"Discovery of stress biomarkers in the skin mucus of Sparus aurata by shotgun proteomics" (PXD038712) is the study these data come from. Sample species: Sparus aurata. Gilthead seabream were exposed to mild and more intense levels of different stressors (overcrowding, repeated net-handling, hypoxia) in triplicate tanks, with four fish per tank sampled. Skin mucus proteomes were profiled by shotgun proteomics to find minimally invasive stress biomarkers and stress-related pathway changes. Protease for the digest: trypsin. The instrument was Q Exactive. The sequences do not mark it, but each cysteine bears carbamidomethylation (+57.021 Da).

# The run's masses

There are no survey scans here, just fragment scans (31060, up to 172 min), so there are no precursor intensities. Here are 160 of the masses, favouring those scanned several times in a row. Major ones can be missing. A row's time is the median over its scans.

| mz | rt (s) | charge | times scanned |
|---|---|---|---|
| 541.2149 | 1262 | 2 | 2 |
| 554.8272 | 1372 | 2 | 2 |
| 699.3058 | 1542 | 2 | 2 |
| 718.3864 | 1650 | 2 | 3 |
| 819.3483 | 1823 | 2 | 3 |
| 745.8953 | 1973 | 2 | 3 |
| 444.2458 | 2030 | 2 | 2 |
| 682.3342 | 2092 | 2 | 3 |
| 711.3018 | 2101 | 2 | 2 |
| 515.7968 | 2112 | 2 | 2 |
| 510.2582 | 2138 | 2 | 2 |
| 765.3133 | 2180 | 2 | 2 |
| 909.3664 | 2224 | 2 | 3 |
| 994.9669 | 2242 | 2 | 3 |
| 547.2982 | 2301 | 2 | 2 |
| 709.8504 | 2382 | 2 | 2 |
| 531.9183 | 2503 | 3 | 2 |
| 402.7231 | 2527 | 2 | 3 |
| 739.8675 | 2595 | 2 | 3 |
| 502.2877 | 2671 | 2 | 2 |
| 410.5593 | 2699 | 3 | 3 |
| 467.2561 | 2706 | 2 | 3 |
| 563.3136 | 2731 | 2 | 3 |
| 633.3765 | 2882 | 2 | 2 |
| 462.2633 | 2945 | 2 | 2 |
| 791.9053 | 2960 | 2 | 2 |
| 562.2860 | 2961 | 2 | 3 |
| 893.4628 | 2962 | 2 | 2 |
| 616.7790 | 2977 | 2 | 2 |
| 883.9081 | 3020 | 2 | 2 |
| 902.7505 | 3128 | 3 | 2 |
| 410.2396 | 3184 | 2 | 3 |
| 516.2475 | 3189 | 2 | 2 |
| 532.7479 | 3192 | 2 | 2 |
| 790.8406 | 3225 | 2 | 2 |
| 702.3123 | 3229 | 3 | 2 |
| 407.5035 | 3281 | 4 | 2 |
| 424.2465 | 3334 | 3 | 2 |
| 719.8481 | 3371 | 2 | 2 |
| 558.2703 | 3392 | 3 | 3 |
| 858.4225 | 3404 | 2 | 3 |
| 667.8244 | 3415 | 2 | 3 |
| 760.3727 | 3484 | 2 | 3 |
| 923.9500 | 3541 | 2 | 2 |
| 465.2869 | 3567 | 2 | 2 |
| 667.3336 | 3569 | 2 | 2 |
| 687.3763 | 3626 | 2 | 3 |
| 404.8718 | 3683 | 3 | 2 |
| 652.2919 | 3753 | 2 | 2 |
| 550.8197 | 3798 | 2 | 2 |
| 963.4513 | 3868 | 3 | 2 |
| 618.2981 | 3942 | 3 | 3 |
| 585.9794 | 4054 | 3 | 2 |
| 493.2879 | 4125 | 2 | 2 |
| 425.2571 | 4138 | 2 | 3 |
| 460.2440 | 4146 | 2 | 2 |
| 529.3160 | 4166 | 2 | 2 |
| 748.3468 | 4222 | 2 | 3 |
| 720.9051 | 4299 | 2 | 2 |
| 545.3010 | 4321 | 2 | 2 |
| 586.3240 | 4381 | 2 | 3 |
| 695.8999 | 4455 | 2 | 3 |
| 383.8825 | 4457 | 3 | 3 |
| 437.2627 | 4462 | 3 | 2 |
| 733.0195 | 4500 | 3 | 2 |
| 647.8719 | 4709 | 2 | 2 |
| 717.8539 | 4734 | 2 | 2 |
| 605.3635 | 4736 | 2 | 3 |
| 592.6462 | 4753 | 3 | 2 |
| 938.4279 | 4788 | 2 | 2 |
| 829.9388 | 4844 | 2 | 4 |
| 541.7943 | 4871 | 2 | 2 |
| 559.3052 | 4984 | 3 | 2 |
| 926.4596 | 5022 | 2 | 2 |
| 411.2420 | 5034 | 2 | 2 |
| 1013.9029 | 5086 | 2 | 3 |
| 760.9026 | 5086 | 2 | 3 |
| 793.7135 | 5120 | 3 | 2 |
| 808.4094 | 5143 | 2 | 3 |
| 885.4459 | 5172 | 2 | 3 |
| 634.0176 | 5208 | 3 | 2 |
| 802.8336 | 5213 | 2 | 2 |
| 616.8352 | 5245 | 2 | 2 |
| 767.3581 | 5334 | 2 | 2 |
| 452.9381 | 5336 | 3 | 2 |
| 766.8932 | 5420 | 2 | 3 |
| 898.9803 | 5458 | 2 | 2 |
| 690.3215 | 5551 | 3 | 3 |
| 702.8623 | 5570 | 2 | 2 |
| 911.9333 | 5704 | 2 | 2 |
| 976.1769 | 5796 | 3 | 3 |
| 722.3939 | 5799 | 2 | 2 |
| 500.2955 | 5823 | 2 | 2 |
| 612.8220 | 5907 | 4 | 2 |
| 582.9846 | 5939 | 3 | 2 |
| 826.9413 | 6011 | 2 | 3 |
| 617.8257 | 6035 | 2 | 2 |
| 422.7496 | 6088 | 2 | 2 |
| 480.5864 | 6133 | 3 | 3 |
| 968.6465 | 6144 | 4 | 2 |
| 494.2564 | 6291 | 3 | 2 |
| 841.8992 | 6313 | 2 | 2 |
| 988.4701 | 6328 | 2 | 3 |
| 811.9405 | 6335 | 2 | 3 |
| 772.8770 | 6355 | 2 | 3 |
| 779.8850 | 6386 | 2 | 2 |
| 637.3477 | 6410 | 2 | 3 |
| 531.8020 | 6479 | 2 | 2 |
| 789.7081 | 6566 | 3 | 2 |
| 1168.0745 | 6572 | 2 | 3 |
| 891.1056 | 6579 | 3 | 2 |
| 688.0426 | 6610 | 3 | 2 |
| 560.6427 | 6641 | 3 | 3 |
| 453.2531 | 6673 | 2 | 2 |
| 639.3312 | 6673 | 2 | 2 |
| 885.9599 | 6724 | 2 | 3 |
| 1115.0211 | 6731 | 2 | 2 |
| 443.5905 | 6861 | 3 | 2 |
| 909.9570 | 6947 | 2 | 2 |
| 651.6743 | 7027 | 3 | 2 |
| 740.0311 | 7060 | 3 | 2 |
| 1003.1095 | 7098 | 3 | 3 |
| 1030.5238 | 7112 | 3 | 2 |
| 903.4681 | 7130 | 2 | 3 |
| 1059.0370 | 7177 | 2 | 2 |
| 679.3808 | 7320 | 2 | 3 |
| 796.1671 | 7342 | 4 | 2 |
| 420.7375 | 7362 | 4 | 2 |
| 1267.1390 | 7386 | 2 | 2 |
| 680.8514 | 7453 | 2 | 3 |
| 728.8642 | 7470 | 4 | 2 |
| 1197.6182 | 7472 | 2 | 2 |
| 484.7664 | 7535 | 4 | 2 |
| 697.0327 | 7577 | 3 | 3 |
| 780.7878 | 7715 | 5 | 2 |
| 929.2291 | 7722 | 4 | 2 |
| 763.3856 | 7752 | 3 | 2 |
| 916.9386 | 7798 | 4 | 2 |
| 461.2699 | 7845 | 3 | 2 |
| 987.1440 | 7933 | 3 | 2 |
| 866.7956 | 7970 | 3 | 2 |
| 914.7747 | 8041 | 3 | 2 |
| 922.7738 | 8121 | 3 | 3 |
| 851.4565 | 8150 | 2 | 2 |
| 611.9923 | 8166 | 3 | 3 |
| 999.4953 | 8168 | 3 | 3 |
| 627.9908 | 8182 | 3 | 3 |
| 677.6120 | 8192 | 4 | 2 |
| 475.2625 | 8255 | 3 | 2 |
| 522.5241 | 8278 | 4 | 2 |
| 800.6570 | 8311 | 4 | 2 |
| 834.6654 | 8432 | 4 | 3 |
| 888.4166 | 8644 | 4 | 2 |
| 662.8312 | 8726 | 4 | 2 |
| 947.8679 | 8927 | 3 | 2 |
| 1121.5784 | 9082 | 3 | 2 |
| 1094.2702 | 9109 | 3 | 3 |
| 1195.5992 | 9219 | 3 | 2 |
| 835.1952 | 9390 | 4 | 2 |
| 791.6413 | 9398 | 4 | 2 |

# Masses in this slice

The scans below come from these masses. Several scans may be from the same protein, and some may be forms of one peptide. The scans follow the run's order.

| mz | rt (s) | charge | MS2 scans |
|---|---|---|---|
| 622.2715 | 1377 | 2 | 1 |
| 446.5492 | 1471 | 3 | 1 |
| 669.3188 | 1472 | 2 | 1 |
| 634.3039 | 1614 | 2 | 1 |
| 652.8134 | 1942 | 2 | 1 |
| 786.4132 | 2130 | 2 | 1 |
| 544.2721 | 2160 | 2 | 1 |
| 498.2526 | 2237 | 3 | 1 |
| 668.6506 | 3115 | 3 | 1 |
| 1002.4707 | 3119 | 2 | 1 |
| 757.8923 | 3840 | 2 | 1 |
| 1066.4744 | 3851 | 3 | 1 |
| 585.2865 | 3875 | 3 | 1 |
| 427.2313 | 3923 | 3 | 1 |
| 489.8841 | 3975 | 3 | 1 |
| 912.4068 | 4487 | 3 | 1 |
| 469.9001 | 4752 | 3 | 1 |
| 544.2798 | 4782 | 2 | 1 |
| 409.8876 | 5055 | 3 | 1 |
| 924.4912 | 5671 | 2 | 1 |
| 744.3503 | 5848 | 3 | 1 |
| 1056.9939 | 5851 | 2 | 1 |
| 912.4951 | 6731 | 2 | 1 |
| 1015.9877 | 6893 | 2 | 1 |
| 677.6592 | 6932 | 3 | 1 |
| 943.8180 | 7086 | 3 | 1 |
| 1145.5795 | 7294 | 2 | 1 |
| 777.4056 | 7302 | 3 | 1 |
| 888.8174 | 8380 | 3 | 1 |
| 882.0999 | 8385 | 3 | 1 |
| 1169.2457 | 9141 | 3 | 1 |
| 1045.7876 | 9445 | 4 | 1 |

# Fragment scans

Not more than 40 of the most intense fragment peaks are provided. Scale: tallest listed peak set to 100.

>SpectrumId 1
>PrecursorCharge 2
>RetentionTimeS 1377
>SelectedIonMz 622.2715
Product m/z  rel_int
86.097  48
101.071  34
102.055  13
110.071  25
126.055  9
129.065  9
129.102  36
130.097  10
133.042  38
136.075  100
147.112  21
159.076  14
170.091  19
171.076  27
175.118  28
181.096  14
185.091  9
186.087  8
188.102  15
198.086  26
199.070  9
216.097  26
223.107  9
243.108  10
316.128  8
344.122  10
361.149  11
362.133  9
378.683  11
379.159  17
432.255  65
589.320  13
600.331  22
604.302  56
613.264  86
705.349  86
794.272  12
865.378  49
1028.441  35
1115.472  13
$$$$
Fragment annotation: y1 = 175.118; y4 = 432.255; y6 = 604.302; y7 = 705.349; y8 = 865.378; y9 = 1028.441; y10 = 1115.472; b2 = 216.097; b3 = 379.159; b2-H2O = 198.086; b2-NH3 = 199.070; b3-H2O = 361.149; b3-NH3 = 362.133; b7-H2O = 794.272; a1 = 101.071; a2 = 188.102; p-H2O^2 = 613.264; int. TG = 159.076; immonium C(cam) = 133.042; immonium Y = 136.075
Peptide: QSYCTGDTGVR
Match probability: 0.99
From: Pre-mRNA-splicing factor SLU7 (SLU7, A0A671UEI3)

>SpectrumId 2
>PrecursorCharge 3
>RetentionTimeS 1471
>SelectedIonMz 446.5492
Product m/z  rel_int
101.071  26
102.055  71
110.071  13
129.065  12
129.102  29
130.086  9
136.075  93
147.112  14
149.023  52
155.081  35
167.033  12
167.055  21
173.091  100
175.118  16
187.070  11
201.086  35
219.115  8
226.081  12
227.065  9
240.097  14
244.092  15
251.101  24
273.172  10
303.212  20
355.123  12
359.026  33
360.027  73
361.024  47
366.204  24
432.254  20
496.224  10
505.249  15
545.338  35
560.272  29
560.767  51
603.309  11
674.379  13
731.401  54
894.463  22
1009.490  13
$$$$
Fragment annotation: y1 = 147.112; y2 = 303.212; y3 = 432.254; y4 = 545.338; y4^2 = 273.172; y5 = 674.379; y6 = 731.401; y6^2 = 366.204; y7 = 894.463; y8 = 1009.490; y8^2 = 505.249; b2 = 201.086; y1-H2O = 129.102; y1-NH3 = 130.086; y9-H2O^2 = 560.272; y9-NH3^2 = 560.767; a2 = 173.091; int. GE = 187.070; int. QD = 244.092; immonium Q = 101.071; immonium E = 102.055; immonium Y = 136.075
Peptide: AEQDYGELERK
Match probability: 0.99
From: Myosin-10-like (myh14, A0A671X426)

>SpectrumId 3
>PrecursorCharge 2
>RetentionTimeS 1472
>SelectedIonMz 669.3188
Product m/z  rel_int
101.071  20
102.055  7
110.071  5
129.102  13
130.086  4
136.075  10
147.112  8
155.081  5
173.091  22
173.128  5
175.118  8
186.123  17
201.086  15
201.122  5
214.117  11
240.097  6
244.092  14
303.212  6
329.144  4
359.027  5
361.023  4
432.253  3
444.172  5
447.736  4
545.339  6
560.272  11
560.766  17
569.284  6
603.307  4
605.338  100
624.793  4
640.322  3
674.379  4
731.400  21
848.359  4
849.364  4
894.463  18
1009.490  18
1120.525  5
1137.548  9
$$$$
Same neutral mass as scan 2, in a different charge state and at about the same time. Recurring here: that scan's y1, y2, y3, y4, y5, y6, y7 and y8.
Fragment annotation: y1 = 147.112; y2 = 303.212; y3 = 432.253; y4 = 545.339; y5 = 674.379; y6 = 731.400; y7 = 894.463; y7^2 = 447.736; y8 = 1009.490; y9 = 1137.548; b2 = 201.086; b3 = 329.144; b4 = 444.172; y1-H2O = 129.102; y1-NH3 = 130.086; y9-NH3 = 1120.525; y9-H2O^2 = 560.272; y9-NH3^2 = 560.766; y10-H2O^2 = 624.793; a2 = 173.091; int. QD = 244.092; immonium Q = 101.071; immonium E = 102.055; immonium Y = 136.075
Peptide: AEQDYGELERK
Match probability: 0.99
From: Myosin-10-like (myh14, A0A671X426)

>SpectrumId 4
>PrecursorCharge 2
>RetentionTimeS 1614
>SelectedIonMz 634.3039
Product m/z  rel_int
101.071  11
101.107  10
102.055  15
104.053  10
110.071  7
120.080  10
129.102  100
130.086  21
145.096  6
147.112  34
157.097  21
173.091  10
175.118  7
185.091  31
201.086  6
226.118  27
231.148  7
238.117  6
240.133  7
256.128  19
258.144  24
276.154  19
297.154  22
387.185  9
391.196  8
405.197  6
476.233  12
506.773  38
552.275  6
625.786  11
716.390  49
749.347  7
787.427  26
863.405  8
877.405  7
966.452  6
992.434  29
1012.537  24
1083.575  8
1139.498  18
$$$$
Fragment annotation: y1 = 147.112; y2 = 276.154; y3 = 405.197; y4 = 476.233; y6 = 749.347; y7 = 877.405; y9 = 1139.498; b3 = 391.196; b7 = 863.405; y1-H2O = 129.102; y1-NH3 = 130.086; y2-H2O = 258.144; y3-H2O = 387.185; a1 = 101.107; p-NH3^2 = 625.786; immonium Q = 101.071; immonium E = 102.055; immonium F = 120.080
Peptide: KFDQCLAEEK
Match probability: 0.99
From: Myosin-10-like (myh14, A0A671X426)
Likely interfering peptide: SPAPQAPGGSSALK, 2+, precursor 634.34. Ions: b2 = 185.091; b3 = 256.128; b6 = 552.275; y8 = 716.390; y9 = 787.427; y11 = 1012.537; y12 = 1083.575

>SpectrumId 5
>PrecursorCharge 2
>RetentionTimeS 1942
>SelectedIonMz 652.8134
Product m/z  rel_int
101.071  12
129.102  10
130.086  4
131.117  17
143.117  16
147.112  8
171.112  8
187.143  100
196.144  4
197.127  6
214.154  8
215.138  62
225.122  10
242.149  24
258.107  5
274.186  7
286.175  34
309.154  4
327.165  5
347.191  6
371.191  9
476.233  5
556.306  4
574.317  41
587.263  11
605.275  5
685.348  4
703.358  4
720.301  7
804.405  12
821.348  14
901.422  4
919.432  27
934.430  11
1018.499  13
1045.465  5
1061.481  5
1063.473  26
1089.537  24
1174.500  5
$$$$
Fragment annotation: y1 = 147.112; y3 = 347.191; y4 = 476.233; y5 = 605.275; y6 = 720.301; y7 = 821.348; y8 = 934.430; y9 = 1063.473; b2 = 242.149; b3 = 371.191; y1-H2O = 129.102; y1-NH3 = 130.086; y5-H2O = 587.263; y9-H2O = 1045.465; y10-NH3 = 1174.500; b2-NH3 = 225.122; a2 = 214.154; immonium Q = 101.071
Peptide: IQELTDEEAEK
Match probability: 0.99
From: Nuclear migration protein nudC (NUDC, A0A671UTP3)

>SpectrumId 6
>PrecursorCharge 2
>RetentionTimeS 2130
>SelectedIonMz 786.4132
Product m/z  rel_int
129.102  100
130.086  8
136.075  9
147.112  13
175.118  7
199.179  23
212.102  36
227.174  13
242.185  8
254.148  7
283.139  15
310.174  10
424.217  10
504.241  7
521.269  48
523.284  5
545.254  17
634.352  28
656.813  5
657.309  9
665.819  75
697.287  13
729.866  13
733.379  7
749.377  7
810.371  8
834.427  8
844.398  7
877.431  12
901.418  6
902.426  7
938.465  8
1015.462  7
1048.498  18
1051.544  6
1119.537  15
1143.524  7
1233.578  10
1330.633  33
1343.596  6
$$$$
Fragment annotation: y1 = 147.112; y2 = 310.174; y3 = 424.217; y4 = 521.269; y5 = 634.352; y6 = 749.377; y8 = 877.431; y10 = 1048.498; y11 = 1119.537; y12 = 1233.578; y13 = 1330.633; y13^2 = 665.819; y14^2 = 729.866; b2 = 242.185; b10 = 938.465; b11 = 1051.544; y1-H2O = 129.102; y1-NH3 = 130.086; y4-NH3 = 504.241; y13-H2O^2 = 656.813; y13-NH3^2 = 657.309; int. PN = 212.102; int. PNA = 283.139; immonium Y = 136.075
Peptide: IKPNAGNGADLPNYK
Match probability: 0.99
From: Nuclear migration protein nudC (NUDC, A0A671UTP3)
Likely interfering peptide: IIAEGANGPTTPDADK, 2+, precursor 785.39. Ions: b2 = 227.174; y5 = 545.254; y8 = 844.398; y9 = 901.418; y10 = 1015.462; y12 = 1143.524; y14 = 1343.596

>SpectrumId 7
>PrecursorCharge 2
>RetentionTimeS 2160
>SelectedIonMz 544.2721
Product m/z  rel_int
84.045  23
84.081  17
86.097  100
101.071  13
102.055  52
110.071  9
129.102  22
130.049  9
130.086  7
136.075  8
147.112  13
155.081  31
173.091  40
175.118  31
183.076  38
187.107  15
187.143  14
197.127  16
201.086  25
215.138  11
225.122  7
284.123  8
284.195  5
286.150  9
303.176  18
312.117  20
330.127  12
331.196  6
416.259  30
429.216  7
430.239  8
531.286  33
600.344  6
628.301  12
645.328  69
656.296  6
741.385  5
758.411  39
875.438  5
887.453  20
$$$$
Fragment annotation: y1 = 175.118; y2 = 303.176; y3 = 416.259; y4 = 531.286; y5 = 645.328; y6 = 758.411; y7 = 887.453; b2 = 201.086; b3 = 330.127; y2-NH3 = 286.150; y5-NH3 = 628.301; y6-NH3 = 741.385; b2-H2O = 183.076; b3-H2O = 312.117; a1 = 102.055; a2 = 173.091; immonium E-H2O = 84.045; immonium L/I = 86.097; immonium Q = 101.071
Peptide: EAELNDLQR
Match probability: 0.99
From: Myosin-10-like (myh14, A0A671X426)

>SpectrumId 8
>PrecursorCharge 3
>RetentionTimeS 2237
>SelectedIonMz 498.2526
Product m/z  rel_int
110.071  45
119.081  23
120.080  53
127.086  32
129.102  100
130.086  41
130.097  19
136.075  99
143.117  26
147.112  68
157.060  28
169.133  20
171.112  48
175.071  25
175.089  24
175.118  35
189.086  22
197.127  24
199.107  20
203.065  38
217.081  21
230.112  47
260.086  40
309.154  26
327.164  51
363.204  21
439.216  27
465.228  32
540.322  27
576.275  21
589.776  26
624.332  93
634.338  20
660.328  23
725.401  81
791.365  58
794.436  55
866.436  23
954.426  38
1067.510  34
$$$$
Fragment annotation: y1 = 147.112; y3 = 439.216; y4 = 576.275; y6 = 791.365; y7 = 954.426; y8 = 1067.510; y11^3 = 465.228; b2 = 197.127; y1-H2O = 129.102; y1-NH3 = 130.086; y9-NH3^2 = 589.776; a2 = 169.133; int. PTQ-H2O = 309.154; int. PTQ = 327.164; immonium H = 110.071; immonium Y = 136.075
Peptide: VPTQLYNTHYEK
Match probability: 0.99
From: Pre-mRNA-processing factor 39-like (si:ch211-114c17.1, A0A671WGI9)

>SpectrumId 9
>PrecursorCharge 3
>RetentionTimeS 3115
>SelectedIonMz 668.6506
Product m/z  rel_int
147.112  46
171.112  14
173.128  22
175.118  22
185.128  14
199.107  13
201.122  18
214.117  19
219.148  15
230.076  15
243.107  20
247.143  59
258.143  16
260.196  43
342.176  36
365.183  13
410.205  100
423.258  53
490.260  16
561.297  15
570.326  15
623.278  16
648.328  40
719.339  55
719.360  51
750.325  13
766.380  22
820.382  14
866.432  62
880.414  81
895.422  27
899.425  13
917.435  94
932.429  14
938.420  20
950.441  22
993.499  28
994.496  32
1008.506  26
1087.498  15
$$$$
Fragment annotation: y1 = 147.112; y6 = 719.339; y7 = 820.382; y8 = 917.435; y16^2 = 938.420; b6 = 750.325; b8 = 950.441; b9 = 1087.498; y2-H2O = 258.143; y8-H2O = 899.425; b8-H2O = 932.429
Peptide: KTEEFDLSHPTPSQMEK
Match probability: 0.90
From: Tripeptidyl-peptidase 2 (TPP2, A0A671TKE1)

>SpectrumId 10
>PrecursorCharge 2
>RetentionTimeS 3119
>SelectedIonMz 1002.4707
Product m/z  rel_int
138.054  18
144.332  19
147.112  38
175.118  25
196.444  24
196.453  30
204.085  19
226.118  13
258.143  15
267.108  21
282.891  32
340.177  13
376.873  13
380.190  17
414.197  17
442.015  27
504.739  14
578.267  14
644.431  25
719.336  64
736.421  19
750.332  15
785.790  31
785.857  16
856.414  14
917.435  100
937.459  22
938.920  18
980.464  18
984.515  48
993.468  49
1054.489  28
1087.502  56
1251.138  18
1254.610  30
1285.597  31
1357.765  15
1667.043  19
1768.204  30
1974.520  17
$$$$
Same neutral mass as scan 9, in a different charge state and at about the same time. Recurring here: scan 9's b6, b9, y1, y6 and y8.
Fragment annotation: y1 = 147.112; y6 = 719.336; y8 = 917.435; y9 = 1054.489; y11 = 1254.610; b6 = 750.332; b9 = 1087.502; b11 = 1285.597; y2-H2O = 258.143; p-H2O^2 = 993.468; int. TPSQ = 414.197
Peptide: KTEEFDLSHPTPSQMEK
Match probability: 0.90
From: Tripeptidyl-peptidase 2 (TPP2, A0A671TKE1)

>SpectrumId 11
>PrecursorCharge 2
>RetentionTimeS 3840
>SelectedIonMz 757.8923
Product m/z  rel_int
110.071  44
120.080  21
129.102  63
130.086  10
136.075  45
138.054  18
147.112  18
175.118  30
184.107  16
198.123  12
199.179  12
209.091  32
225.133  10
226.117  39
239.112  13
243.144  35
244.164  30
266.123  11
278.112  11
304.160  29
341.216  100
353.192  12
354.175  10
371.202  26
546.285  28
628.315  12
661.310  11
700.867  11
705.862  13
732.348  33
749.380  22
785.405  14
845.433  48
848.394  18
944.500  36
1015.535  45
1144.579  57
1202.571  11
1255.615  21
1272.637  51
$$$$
Fragment annotation: y1 = 175.118; y2 = 304.160; y4 = 546.285; y5 = 661.310; y6 = 732.348; y7 = 845.433; y8 = 944.500; y9 = 1015.535; y10 = 1144.579; y11 = 1272.637; y12^2 = 700.867; b2 = 243.144; b3 = 371.202; y11-NH3 = 1255.615; y11-NH3^2 = 628.315; b2-H2O = 225.133; b2-NH3 = 226.117; b3-H2O = 353.192; b3-NH3 = 354.175; p-NH3^2 = 749.380
Peptide: NKQEAVIADLEER
Match probability: 0.99
From: Myosin-10-like (myh14, A0A671X426)

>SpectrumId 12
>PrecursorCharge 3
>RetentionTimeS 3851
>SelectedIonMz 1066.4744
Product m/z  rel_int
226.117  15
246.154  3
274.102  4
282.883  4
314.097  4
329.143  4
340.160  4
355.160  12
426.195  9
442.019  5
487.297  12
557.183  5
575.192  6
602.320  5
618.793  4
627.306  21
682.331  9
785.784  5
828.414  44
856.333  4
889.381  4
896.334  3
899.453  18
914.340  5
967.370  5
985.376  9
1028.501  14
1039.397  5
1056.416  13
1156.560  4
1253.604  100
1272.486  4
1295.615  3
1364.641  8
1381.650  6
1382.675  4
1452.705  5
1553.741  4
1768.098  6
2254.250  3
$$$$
Fragment annotation: y2 = 246.154; y5 = 487.297; y6 = 602.320; y8 = 828.414; y9 = 899.453; y10 = 1028.501; y11 = 1156.560; y12 = 1253.604; y12^2 = 627.306; y13 = 1381.650; y14 = 1452.705; y15 = 1553.741; b5 = 575.192; b8 = 914.340; b9 = 985.376; b10 = 1056.416; b12 = 1272.486; y12-NH3^2 = 618.793; y13-NH3 = 1364.641; y13-H2O^2 = 682.331; b3-H2O = 314.097; b5-H2O = 557.183; b8-H2O = 896.334; b9-H2O = 967.370; b10-NH3 = 1039.397; int. QP = 226.117; int. SEG = 274.102; int. QEA = 329.143; int. PNQ = 340.160; int. PQE = 355.160; int. PQEA = 426.195
Peptide: ESDQDPNQAASEGSEVTAQPQEAPEDAAVAR
Match probability: 0.99
From: Pre-mRNA-processing factor 39-like (si:ch211-114c17.1, A0A671WGI9)

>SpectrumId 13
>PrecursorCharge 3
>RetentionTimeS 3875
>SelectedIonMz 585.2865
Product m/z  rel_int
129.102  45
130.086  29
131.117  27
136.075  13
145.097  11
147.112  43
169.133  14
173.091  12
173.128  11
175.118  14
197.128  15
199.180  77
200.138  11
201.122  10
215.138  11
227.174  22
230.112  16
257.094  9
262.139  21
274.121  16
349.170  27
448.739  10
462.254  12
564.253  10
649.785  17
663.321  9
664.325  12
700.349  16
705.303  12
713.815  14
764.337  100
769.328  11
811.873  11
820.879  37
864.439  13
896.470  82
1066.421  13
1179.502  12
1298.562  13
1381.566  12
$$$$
Fragment annotation: y1 = 147.112; y2 = 262.139; y3 = 349.170; y4 = 462.254; y10 = 1298.562; y10^2 = 649.785; y11^2 = 713.815; y12^2 = 764.337; y13^2 = 820.879; b2 = 227.174; y1-H2O = 129.102; y1-NH3 = 130.086; y11-NH3^2 = 705.303; y13-H2O^2 = 811.873; a2 = 199.180; int. LS-CO = 173.128; int. LT-H2O = 197.128; int. LS = 201.122; int. LT = 215.138; int. TQ = 230.112
Peptide: ILTQCFDREELSDK
Match probability: 0.99
From: Myosin Ic, paralog b (MYO1C, A0A671Y6T2)

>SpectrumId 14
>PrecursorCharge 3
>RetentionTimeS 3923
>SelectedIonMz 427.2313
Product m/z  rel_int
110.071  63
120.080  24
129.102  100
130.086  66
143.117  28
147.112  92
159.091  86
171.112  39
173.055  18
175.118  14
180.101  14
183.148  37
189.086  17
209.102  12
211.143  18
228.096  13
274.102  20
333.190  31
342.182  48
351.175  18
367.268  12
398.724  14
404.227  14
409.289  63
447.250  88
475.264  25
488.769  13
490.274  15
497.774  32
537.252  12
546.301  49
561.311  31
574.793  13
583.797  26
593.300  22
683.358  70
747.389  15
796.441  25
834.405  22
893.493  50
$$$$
Fragment annotation: y1 = 147.112; y2 = 333.190; y3 = 404.227; y4 = 475.264; y5 = 546.301; y6 = 683.358; y6^2 = 342.182; y7 = 796.441; y7^2 = 398.724; y8 = 893.493; y8^2 = 447.250; y9^2 = 497.774; y11^2 = 583.797; b2 = 171.112; y1-H2O = 129.102; y1-NH3 = 130.086; y9-H2O^2 = 488.769; y11-H2O^2 = 574.793; a2 = 143.117; int. GD = 173.055; int. PL-CO = 183.148; int. HA = 209.102; int. PL = 211.143; int. GDT = 274.102; int. HAAA = 351.175; int. PLHAA = 490.274; int. PLHAAA = 561.311; immonium H = 110.071; immonium W = 159.091
Peptide: LGDTPLHAAAWK
Match probability: 0.99
From: Osteoclast-stimulating factor 1 (OSTF1, A0A671UW34)

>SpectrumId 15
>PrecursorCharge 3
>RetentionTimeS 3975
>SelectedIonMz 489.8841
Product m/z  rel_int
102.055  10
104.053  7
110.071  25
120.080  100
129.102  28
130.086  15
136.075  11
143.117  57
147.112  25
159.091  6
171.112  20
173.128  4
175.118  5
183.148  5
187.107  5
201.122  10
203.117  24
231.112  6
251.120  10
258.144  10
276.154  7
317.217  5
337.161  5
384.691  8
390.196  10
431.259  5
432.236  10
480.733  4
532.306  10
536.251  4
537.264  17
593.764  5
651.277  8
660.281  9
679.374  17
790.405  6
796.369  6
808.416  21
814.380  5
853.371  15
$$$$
Fragment annotation: y1 = 147.112; y7 = 853.371; y1-H2O = 129.102; y1-NH3 = 130.086; a2 = 251.120; int. AQH = 337.161; immonium E = 102.055; immonium M = 104.053; immonium H = 110.071; immonium F = 120.080
Peptide: FMAQHPEMDFSK
Match probability: 0.60
Lower-ranked matches: other (confidence 0.40)
From: Nuclear migration protein nudC (NUDC, A0A671UTP3), if the peptide is right

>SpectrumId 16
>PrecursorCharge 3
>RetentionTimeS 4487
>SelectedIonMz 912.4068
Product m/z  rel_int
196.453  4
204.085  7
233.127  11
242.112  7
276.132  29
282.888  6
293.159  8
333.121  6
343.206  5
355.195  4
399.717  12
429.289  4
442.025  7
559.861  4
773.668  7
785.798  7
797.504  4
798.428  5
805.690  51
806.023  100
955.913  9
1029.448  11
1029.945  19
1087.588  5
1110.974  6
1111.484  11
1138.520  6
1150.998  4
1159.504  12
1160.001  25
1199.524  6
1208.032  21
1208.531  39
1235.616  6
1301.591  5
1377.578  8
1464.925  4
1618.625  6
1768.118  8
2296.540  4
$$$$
Fragment annotation: y3 = 343.206; y7 = 798.428; y7^2 = 399.717; y19^2 = 955.913; y20^2 = 1029.448; y21^2 = 1110.974; y22^2 = 1159.504; y23^2 = 1208.032; y23^3 = 805.690; y22-NH3^2 = 1150.998; y23-NH3^2 = 1199.524; a2 = 293.159; y23^3 13C = 806.023; y20^2 13C = 1029.945; y21^2 13C = 1111.484; y22^2 13C = 1160.001; y23^2 13C = 1208.531
Peptide: R(+0.98)YPPYFGGEGDENQGGPDQGNRPAR
Match probability: 0.85
Lower-ranked matches: other (confidence 0.15)
From: Y box binding protein 1 (YBX1, A0A671TKV3)

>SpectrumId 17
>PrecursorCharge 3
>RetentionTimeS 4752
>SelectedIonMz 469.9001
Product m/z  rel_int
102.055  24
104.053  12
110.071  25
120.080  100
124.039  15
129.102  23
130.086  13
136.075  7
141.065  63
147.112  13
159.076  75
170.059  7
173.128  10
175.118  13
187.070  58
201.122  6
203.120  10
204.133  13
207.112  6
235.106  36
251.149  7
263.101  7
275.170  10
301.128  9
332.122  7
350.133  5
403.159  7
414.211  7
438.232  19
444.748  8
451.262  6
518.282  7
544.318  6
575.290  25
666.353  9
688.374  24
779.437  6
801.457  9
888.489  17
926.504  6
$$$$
Fragment annotation: y1 = 147.112; y2 = 204.133; y3 = 275.170; y4 = 438.232; y5 = 575.290; y6 = 688.374; y7 = 801.457; y8 = 888.489; y8^2 = 444.748; y9^2 = 518.282; b2 = 187.070; y1-H2O = 129.102; y1-NH3 = 130.086; a2 = 159.076; int. SI-CO = 173.128; int. SI = 201.122; int. FS-CO = 207.112; int. FS = 235.106; int. IH = 251.149; int. DF = 263.101; int. HY = 301.128; int. DFS-H2O = 332.122; int. DFS = 350.133; int. IHY = 414.211; int. SIIH = 451.262; immonium E = 102.055; immonium H = 110.071; immonium F = 120.080; immonium Y = 136.075
Peptide: GEADFSIIHYAGK
Match probability: 0.99
From: Myosin-10-like (myh14, A0A671X426)

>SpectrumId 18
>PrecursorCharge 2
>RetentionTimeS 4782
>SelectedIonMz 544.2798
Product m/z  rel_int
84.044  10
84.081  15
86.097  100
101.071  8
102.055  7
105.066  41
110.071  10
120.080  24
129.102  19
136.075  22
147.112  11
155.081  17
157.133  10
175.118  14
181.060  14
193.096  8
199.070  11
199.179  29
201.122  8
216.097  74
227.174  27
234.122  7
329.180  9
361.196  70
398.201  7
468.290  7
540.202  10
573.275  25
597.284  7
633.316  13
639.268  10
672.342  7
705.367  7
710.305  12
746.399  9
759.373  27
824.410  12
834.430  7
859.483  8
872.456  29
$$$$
Fragment annotation: y1 = 175.118; y2 = 361.196; y4 = 573.275; y5 = 672.342; y6 = 759.373; y7 = 872.456; b2 = 216.097; b3 = 329.180; b2-NH3 = 199.070; b4-H2O = 398.201; int. LS = 201.122; immonium Q-NH3 = 84.044; immonium L/I = 86.097; immonium Q = 101.071
Peptide: SQLSVPDWR
Match probability: 0.99
From: Myosin-10-like (myh14, A0A671X426)

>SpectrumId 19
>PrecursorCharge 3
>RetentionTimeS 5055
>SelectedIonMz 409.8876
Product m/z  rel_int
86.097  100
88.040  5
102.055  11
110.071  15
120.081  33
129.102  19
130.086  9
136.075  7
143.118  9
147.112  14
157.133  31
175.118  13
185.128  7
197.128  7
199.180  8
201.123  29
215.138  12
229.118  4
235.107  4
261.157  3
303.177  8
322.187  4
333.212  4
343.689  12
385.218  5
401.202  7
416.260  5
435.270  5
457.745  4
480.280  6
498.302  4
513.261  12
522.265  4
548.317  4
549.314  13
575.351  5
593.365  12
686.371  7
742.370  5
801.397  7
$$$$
Fragment annotation: y1 = 175.118; y2 = 322.187; y3 = 435.270; y4 = 549.314; y5 = 686.371; y5^2 = 343.689; y6 = 801.397; y6^2 = 401.202; y7^2 = 457.745; y8^2 = 522.265; b2 = 185.128; y8-H2O^2 = 513.261; a2 = 157.133; int. LD-CO = 201.123; int. LD = 229.118; int. LF = 261.157; immonium L/I = 86.097; immonium D = 88.040; immonium E = 102.055; immonium H = 110.071; immonium F = 120.081
Peptide: ALELDHNLFR
Match probability: 0.99
From: Myosin-10-like (myh14, A0A671X426)

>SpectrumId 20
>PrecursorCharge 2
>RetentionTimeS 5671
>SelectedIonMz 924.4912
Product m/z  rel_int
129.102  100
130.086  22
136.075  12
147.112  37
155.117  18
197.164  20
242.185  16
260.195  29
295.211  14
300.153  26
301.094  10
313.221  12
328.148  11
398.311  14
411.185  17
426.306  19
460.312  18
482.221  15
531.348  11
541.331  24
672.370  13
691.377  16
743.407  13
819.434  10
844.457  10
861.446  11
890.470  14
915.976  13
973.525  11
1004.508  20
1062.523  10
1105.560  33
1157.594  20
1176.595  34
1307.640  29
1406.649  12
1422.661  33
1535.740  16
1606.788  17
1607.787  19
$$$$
Fragment annotation: y1 = 147.112; y2 = 260.195; y4 = 460.312; y5 = 531.348; y6 = 691.377; y7 = 819.434; y8 = 890.470; y9 = 1004.508; y10 = 1105.560; y11 = 1176.595; y12 = 1307.640; y13 = 1422.661; y14 = 1535.740; y15 = 1606.788; b2 = 242.185; b3 = 313.221; b4 = 426.306; b5 = 541.331; b6 = 672.370; b7 = 743.407; b8 = 844.457; b11 = 1157.594; y1-H2O = 129.102; y1-NH3 = 130.086; b3-H2O = 295.211; a4 = 398.311; p-NH3^2 = 915.976; int. ALD = 300.153; y15 13C = 1607.787
Peptide: KLALDMATNAQCASLLK
Match probability: 0.98
From: Osteoclast-stimulating factor 1 (OSTF1, A0A671UW34)

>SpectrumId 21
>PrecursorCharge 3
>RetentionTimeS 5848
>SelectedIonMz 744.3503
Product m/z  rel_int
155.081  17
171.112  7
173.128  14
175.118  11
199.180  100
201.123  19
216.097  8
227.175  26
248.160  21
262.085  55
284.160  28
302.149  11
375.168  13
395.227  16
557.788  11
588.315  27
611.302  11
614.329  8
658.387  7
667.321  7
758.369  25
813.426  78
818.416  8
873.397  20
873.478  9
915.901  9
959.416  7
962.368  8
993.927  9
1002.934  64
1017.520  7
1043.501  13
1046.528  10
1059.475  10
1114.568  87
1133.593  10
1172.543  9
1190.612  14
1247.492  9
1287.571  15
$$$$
Fragment annotation: y2 = 248.160; y3 = 395.227; y5 = 611.302; y6 = 758.369; y7 = 873.397; y9 = 1043.501; y10 = 1172.543; y11 = 1287.571; y16^2 = 915.901; y17^2 = 959.416; y18^2 = 1002.934; b2 = 227.175; y18-H2O^2 = 993.927; a2 = 199.180; int. GL = 171.112; int. IS-CO = 173.128; int. IS = 201.123
Peptide: IISSGDQDKDEGLDFSEFTK
Match probability: 0.99
From: Solute carrier family 25 member 24 (slc25a24, A0A671YTJ7)
Likely interfering peptide: TCLPGFPGAPCAIK, 2+, precursor 744.87. Ions: b2 = 262.085; b3 = 375.168; y5 = 588.315; y8 = 813.426; y10 = 1017.520; y11 = 1114.568

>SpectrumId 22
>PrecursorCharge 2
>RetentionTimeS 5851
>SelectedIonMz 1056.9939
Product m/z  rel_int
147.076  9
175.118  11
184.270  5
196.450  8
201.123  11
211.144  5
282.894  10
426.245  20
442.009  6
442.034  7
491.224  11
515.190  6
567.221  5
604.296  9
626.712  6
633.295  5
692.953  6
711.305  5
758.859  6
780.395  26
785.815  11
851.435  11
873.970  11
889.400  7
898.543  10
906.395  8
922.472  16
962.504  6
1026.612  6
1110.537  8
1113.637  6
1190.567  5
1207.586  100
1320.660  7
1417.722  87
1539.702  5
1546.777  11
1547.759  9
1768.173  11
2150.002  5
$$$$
Fragment annotation: y1 = 175.118; y4 = 426.245; y7 = 780.395; y8 = 851.435; y9 = 922.472; y11 = 1110.537; y12 = 1207.586; y12^2 = 604.296; y13 = 1320.660; y14 = 1417.722; b6 = 567.221; b9 = 906.395; y12-NH3 = 1190.567; int. PL = 211.144
Peptide: GAYSGMEPLPGMAAPQEGPPR
Match probability: 0.99
From: Interferon regulatory factor 2 binding protein 1 (IRF2BP1, A0A671WQ58)

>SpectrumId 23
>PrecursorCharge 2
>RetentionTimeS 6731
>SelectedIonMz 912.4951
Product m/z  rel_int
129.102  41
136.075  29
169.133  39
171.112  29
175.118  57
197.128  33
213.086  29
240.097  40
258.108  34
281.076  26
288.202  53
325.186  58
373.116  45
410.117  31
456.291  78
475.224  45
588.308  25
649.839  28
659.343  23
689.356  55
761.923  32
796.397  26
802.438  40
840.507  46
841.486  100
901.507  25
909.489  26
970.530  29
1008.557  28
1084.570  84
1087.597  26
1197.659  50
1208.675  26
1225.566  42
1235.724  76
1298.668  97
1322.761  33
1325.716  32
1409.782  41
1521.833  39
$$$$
Fragment annotation: y1 = 175.118; y2 = 288.202; y4 = 456.291; y7 = 840.507; y11 = 1235.724; y12 = 1322.761; y13 = 1409.782
Peptide: ASQQSSPQAVWVVPALR
Match probability: 0.90
From: Ubiquitin carboxyl-terminal hydrolase 24 (usp24, A0A671UTA1)
Likely interfering peptide: VAMPVQLNEPLNTLQR, 2+, precursor 912.00. Ions: b2 = 171.112; y7 = 841.486; y8 = 970.530; y9 = 1084.570; y10 = 1197.659; y11 = 1325.716; y13 = 1521.833

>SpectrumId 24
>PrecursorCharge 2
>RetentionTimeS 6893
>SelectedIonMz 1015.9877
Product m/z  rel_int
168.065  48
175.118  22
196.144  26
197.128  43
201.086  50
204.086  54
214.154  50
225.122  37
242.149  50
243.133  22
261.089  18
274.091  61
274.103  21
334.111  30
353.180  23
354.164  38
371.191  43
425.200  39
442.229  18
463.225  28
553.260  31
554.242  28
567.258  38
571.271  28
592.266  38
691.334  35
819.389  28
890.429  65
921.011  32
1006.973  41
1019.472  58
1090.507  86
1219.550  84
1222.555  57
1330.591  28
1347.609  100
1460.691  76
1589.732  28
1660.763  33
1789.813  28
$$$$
Fragment annotation: y1 = 175.118; y4 = 463.225; y5 = 592.266; y6 = 691.334; y7 = 819.389; y8 = 890.429; y9 = 1019.472; y10 = 1090.507; y11 = 1219.550; y12 = 1347.609; y13 = 1460.691; y14 = 1589.732; y15 = 1660.763; y16 = 1789.813; b2 = 242.149; b3 = 371.191; b4 = 442.229; b5 = 571.271; y12-NH3 = 1330.591; b2-NH3 = 225.122; b3-H2O = 353.180; b3-NH3 = 354.164; b4-NH3 = 425.200; b5-H2O = 553.260; b5-NH3 = 554.242; a2 = 214.154; p-H2O^2 = 1006.973; int. EA = 201.086; int. LE = 243.133
Peptide: QLEAELQEAEAQVENSSR
Match probability: 0.99
From: Myosin-10-like (myh14, A0A671X426)

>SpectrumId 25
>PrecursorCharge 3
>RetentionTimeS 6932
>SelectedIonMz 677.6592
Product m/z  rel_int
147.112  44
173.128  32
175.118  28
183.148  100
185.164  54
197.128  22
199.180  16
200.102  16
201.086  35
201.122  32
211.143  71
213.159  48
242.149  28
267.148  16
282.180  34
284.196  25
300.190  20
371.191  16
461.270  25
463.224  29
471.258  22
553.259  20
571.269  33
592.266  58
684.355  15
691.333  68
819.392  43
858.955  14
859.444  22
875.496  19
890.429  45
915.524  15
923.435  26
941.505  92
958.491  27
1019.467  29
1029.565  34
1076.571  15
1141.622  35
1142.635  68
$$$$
Same neutral mass as scan 24, in a different charge state. Shared peaks include that scan's b5, y1, y4, y5, y6, y7, y8 and y9.
Fragment annotation: y1 = 175.118; y4 = 463.224; y5 = 592.266; y6 = 691.333; y7 = 819.392; y8 = 890.429; y9 = 1019.467; b2 = 242.149; b3 = 371.191; b5 = 571.269; b6 = 684.355; b5-H2O = 553.259; b8-H2O = 923.435
Peptide: QLEAELQEAEAQVENSSR
Match probability: 0.99
From: Myosin-10-like (myh14, A0A671X426)

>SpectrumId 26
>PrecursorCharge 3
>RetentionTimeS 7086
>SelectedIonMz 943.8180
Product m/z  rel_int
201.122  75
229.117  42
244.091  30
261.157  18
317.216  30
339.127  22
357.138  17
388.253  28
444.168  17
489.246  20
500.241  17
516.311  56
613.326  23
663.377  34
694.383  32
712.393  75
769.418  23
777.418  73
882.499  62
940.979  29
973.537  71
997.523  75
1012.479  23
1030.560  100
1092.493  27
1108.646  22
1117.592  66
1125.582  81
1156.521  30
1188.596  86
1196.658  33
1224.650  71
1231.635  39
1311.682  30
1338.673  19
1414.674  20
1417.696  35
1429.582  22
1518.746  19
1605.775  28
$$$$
Fragment annotation: y3 = 317.216; y4 = 388.253; y6 = 516.311; y7 = 663.377; y8 = 777.418; y10 = 973.537; y11 = 1030.560; y12 = 1117.592; y13 = 1231.635; y15 = 1417.696; y16 = 1518.746; y17 = 1605.775; b2 = 229.117; b4 = 500.241; b5 = 613.326; b6 = 712.393; b7 = 769.418; b8 = 882.499; b9 = 997.523; b10 = 1125.582; b11 = 1224.650; b12 = 1311.682; b6-H2O = 694.383; a2 = 201.122; a11 = 1196.658; int. DQ = 244.091
Peptide: EVDRIVGLDQVSTGENSGPVNFGAAGLK
Match probability: 0.99
From: a variant or close relative of Myosin-10-like (myh14, A0A671X426)

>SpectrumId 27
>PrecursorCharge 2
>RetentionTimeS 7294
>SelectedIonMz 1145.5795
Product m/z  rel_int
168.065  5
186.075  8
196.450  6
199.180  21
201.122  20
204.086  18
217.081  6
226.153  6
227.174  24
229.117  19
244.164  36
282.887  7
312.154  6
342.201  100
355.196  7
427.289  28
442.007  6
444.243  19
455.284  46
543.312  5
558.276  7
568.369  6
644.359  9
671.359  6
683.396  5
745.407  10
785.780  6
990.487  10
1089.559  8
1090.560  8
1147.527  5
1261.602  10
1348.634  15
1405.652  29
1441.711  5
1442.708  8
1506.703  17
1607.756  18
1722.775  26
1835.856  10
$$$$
Fragment annotation: y2 = 244.164; y4 = 444.243; y5 = 543.312; y6 = 644.359; y7 = 745.407; y9 = 990.487; y10 = 1089.559; y12 = 1261.602; y13 = 1348.634; y14 = 1405.652; y15 = 1506.703; y16 = 1607.756; y17 = 1722.775; y18 = 1835.856; b2 = 227.174; b3 = 342.201; b4 = 455.284; b5 = 568.369; b6 = 683.396; y2-H2O = 226.153; y3-H2O = 355.196; a2 = 199.180; a4 = 427.289; int. TV = 201.122; int. DT = 217.081; int. ID = 229.117; y10 13C = 1090.560
Peptide: IIDIIDTTGSGDVNMTTVAEPK
Match probability: 0.99
From: Tripeptidyl-peptidase 2 (TPP2, A0A671TKE1)

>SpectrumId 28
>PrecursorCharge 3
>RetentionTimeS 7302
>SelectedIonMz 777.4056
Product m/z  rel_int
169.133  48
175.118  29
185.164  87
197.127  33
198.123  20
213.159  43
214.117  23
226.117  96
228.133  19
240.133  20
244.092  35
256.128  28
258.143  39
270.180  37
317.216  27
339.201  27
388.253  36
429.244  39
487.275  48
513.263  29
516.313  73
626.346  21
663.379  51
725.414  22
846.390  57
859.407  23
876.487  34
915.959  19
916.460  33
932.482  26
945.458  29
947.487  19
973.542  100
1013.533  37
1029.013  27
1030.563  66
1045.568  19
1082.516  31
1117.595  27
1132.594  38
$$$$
Against scan 26, this peptide measures about 499.24 Da lighter. Recurring here: scan 26's y3, y4, y6, y7, y10, y11 and y12. Moved by the same mass: that scan's b6 to 213.159 (b2 here), b7 to 270.180 (b3 here), b10 to 626.346 (b6 here), b11 to 725.414 (b7 here).
Fragment annotation: y3 = 317.216; y4 = 388.253; y6 = 516.313; y7 = 663.379; y9 = 876.487; y10 = 973.542; y10^2 = 487.275; y11 = 1030.563; y12 = 1117.595; b2 = 213.159; b3 = 270.180; b6 = 626.346; b7 = 725.414; y11-NH3 = 1013.533; a2 = 185.164; int. PV-CO = 169.133; int. PV = 197.127; int. VN = 214.117; int. QV = 228.133; int. DQ = 244.092
Peptide: IVGLDQVSTGENSGPVNFGAAGLK
Match probability: 0.99
From: Myosin-10-like (myh14, A0A671X426)

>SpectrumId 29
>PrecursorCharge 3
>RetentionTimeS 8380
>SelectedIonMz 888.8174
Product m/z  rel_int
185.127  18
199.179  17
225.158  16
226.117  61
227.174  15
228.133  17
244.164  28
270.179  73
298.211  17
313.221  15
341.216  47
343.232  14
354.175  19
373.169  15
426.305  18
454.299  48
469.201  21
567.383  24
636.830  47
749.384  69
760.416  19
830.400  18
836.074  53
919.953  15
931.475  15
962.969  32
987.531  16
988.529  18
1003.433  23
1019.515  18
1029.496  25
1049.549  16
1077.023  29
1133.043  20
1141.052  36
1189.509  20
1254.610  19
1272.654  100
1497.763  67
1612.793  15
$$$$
Fragment annotation: y2 = 244.164; y7 = 760.416; y9 = 987.531; y12 = 1272.654; y12^2 = 636.830; y15 = 1497.763; y15^2 = 749.384; y16 = 1612.793; b3 = 270.179; b5 = 454.299; b6 = 567.383; a5 = 426.305; int. IA = 185.127; int. LI-CO = 199.179; int. PGA = 226.117; int. LI = 227.174; int. QV = 228.133; int. LIA = 298.211; int. DTGV = 373.169; y9 13C = 988.529
Peptide: GVLIAILDTGVDPGAPGMQVTTEGKPK
Match probability: 0.90
From: Tripeptidyl-peptidase 2 (TPP2, A0A671TKE1)

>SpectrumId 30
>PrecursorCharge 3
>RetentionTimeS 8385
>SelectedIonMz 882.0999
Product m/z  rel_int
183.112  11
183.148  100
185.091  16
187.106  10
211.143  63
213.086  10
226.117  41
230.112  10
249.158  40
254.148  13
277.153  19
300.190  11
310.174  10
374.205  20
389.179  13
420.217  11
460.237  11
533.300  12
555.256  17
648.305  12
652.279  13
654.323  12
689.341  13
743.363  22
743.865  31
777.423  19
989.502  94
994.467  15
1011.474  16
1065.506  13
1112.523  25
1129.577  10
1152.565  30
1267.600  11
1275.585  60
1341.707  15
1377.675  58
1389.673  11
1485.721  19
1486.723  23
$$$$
Fragment annotation: no assignments
Peptide: no confident match

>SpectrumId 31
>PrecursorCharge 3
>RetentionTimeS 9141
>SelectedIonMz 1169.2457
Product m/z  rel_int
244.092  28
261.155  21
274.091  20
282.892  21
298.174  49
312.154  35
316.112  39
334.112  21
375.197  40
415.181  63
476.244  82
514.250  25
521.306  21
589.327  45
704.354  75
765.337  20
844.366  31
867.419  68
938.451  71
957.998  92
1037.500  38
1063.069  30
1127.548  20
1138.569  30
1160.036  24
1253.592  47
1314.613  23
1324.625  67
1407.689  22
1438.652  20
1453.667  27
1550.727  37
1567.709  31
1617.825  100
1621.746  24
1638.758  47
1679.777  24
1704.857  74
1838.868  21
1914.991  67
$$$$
Fragment annotation: y2 = 261.155; y3 = 375.197; y4 = 476.244; y5 = 589.327; y6 = 704.354; y7 = 867.419; y8 = 938.451; y10 = 1138.569; y11 = 1253.592; y12 = 1324.625; y13 = 1453.667; y14 = 1567.709; y15 = 1638.758; y17 = 1838.868; b4 = 415.181; b5 = 514.250; b8 = 844.366; b11 = 1127.548; y15-NH3 = 1621.746; int. NE = 244.092; int. DEA = 316.112
Peptide: VDEAVSNELGLGELAGLTVANEADSLAYDITNNK
Match probability: 0.99
From: Striatin (strn, A0A671VTP7)

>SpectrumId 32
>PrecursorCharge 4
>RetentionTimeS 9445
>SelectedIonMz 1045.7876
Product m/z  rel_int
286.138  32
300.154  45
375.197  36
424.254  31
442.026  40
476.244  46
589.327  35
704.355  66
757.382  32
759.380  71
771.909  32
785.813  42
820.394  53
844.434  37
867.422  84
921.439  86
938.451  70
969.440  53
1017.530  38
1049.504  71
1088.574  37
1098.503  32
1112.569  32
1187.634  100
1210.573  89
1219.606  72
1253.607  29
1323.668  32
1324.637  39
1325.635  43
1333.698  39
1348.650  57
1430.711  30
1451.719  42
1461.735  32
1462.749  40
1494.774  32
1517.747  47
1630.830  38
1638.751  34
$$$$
Fragment annotation: y3 = 375.197; y4 = 476.244; y5 = 589.327; y6 = 704.355; y7 = 867.422; y8 = 938.451; y11 = 1253.607; y12 = 1324.637; y15 = 1638.751; b9 = 1017.530; b10 = 1088.574; b11 = 1187.634; b14 = 1517.747; b14^2 = 759.380; b15 = 1630.830; b16^2 = 844.434; y8-NH3 = 921.439; int. EAV = 300.154; y12 13C = 1325.635
Peptide: SFILGRVDEAVSNELGLGELAGLTVANEADSLAYDITNNK picked at isotope +1
Match probability: 0.90
From: Striatin (strn, A0A671VTP7)

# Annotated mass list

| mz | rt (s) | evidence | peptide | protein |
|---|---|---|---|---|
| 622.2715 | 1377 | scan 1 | QSYCTGDTGVR | SLU7 |
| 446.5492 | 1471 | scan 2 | AEQDYGELERK | myh14 |
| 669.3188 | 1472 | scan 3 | AEQDYGELERK | myh14 |
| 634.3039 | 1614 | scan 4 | KFDQCLAEEK | myh14 |
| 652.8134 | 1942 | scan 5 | IQELTDEEAEK | NUDC |
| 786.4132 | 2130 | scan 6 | IKPNAGNGADLPNYK | NUDC |
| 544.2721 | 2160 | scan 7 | EAELNDLQR | myh14 |
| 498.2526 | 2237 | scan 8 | VPTQLYNTHYEK | si:ch211-114c17.1 |
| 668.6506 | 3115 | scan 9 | KTEEFDLSHPTPSQMEK | TPP2 |
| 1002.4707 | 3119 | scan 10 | KTEEFDLSHPTPSQMEK | TPP2 |
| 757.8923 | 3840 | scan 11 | NKQEAVIADLEER | myh14 |
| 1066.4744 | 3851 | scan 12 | ESDQDPNQAASEGSEVTAQPQEAPEDAAVAR | si:ch211-114c17.1 |
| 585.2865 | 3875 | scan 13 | ILTQCFDREELSDK | MYO1C |
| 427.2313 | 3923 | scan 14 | LGDTPLHAAAWK | OSTF1 |
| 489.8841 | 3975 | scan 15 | FMAQHPEMDFSK (uncertain) | NUDC, if the peptide is right |
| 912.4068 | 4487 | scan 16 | R(+0.98)YPPYFGGEGDENQGGPDQGNRPAR | YBX1 |
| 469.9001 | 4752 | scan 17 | GEADFSIIHYAGK | myh14 |
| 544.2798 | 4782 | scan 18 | SQLSVPDWR | myh14 |
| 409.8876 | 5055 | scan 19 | ALELDHNLFR | myh14 |
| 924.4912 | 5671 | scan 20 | KLALDMATNAQCASLLK | OSTF1 |
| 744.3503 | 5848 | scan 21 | IISSGDQDKDEGLDFSEFTK | slc25a24 |
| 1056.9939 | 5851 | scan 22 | GAYSGMEPLPGMAAPQEGPPR | IRF2BP1 |
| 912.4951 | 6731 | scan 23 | ASQQSSPQAVWVVPALR | usp24 |
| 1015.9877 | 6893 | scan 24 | QLEAELQEAEAQVENSSR | myh14 |
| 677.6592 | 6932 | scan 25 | QLEAELQEAEAQVENSSR | myh14 |
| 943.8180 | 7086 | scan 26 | EVDRIVGLDQVSTGENSGPVNFGAAGLK | a variant or close relative of myh14 |
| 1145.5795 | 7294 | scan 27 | IIDIIDTTGSGDVNMTTVAEPK | TPP2 |
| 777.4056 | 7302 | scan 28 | IVGLDQVSTGENSGPVNFGAAGLK | myh14 |
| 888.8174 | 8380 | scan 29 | GVLIAILDTGVDPGAPGMQVTTEGKPK | TPP2 |
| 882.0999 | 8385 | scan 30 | unlabelled | - |
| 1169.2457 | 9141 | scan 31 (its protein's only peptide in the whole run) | VDEAVSNELGLGELAGLTVANEADSLAYDITNNK | strn (rests on one peptide) |
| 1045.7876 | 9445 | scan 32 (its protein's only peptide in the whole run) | SFILGRVDEAVSNELGLGELAGLTVANEADSLAYDITNNK picked at isotope +1 | strn (rests on one peptide) |

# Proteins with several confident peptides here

- Scans 2, 3, 4, 7, 11, 17, 18, 19, 24, 25, 26 and 28: 10 peptides of Myosin-10-like (myh14, A0A671X426) or of its close relatives.
- Scans 5 and 6: 2 peptides of Nuclear migration protein nudC (NUDC, A0A671UTP3). These scans cover residues 104-114 and 162-176 of its 334 residues. Scan 15 may belong here too.
- Scans 8 and 12: 2 peptides of Pre-mRNA-processing factor 39-like (si:ch211-114c17.1, A0A671WGI9). These scans cover residues 253-264 and 395-425 of its 750 residues.
- Scans 9, 10, 27 and 29: 3 peptides of Tripeptidyl-peptidase 2 (TPP2, A0A671TKE1). These scans cover residues 37-85 and 152-168 of its 1335 residues.
- Scans 14 and 20: 2 peptides of Osteoclast-stimulating factor 1 (OSTF1, A0A671UW34). These scans cover residues 139-150 and 174-190 of its 214 residues.
- Scans 31 and 32: 2 peptides of Striatin (strn, A0A671VTP7). These scans cover residues 428-467 of its 801 residues.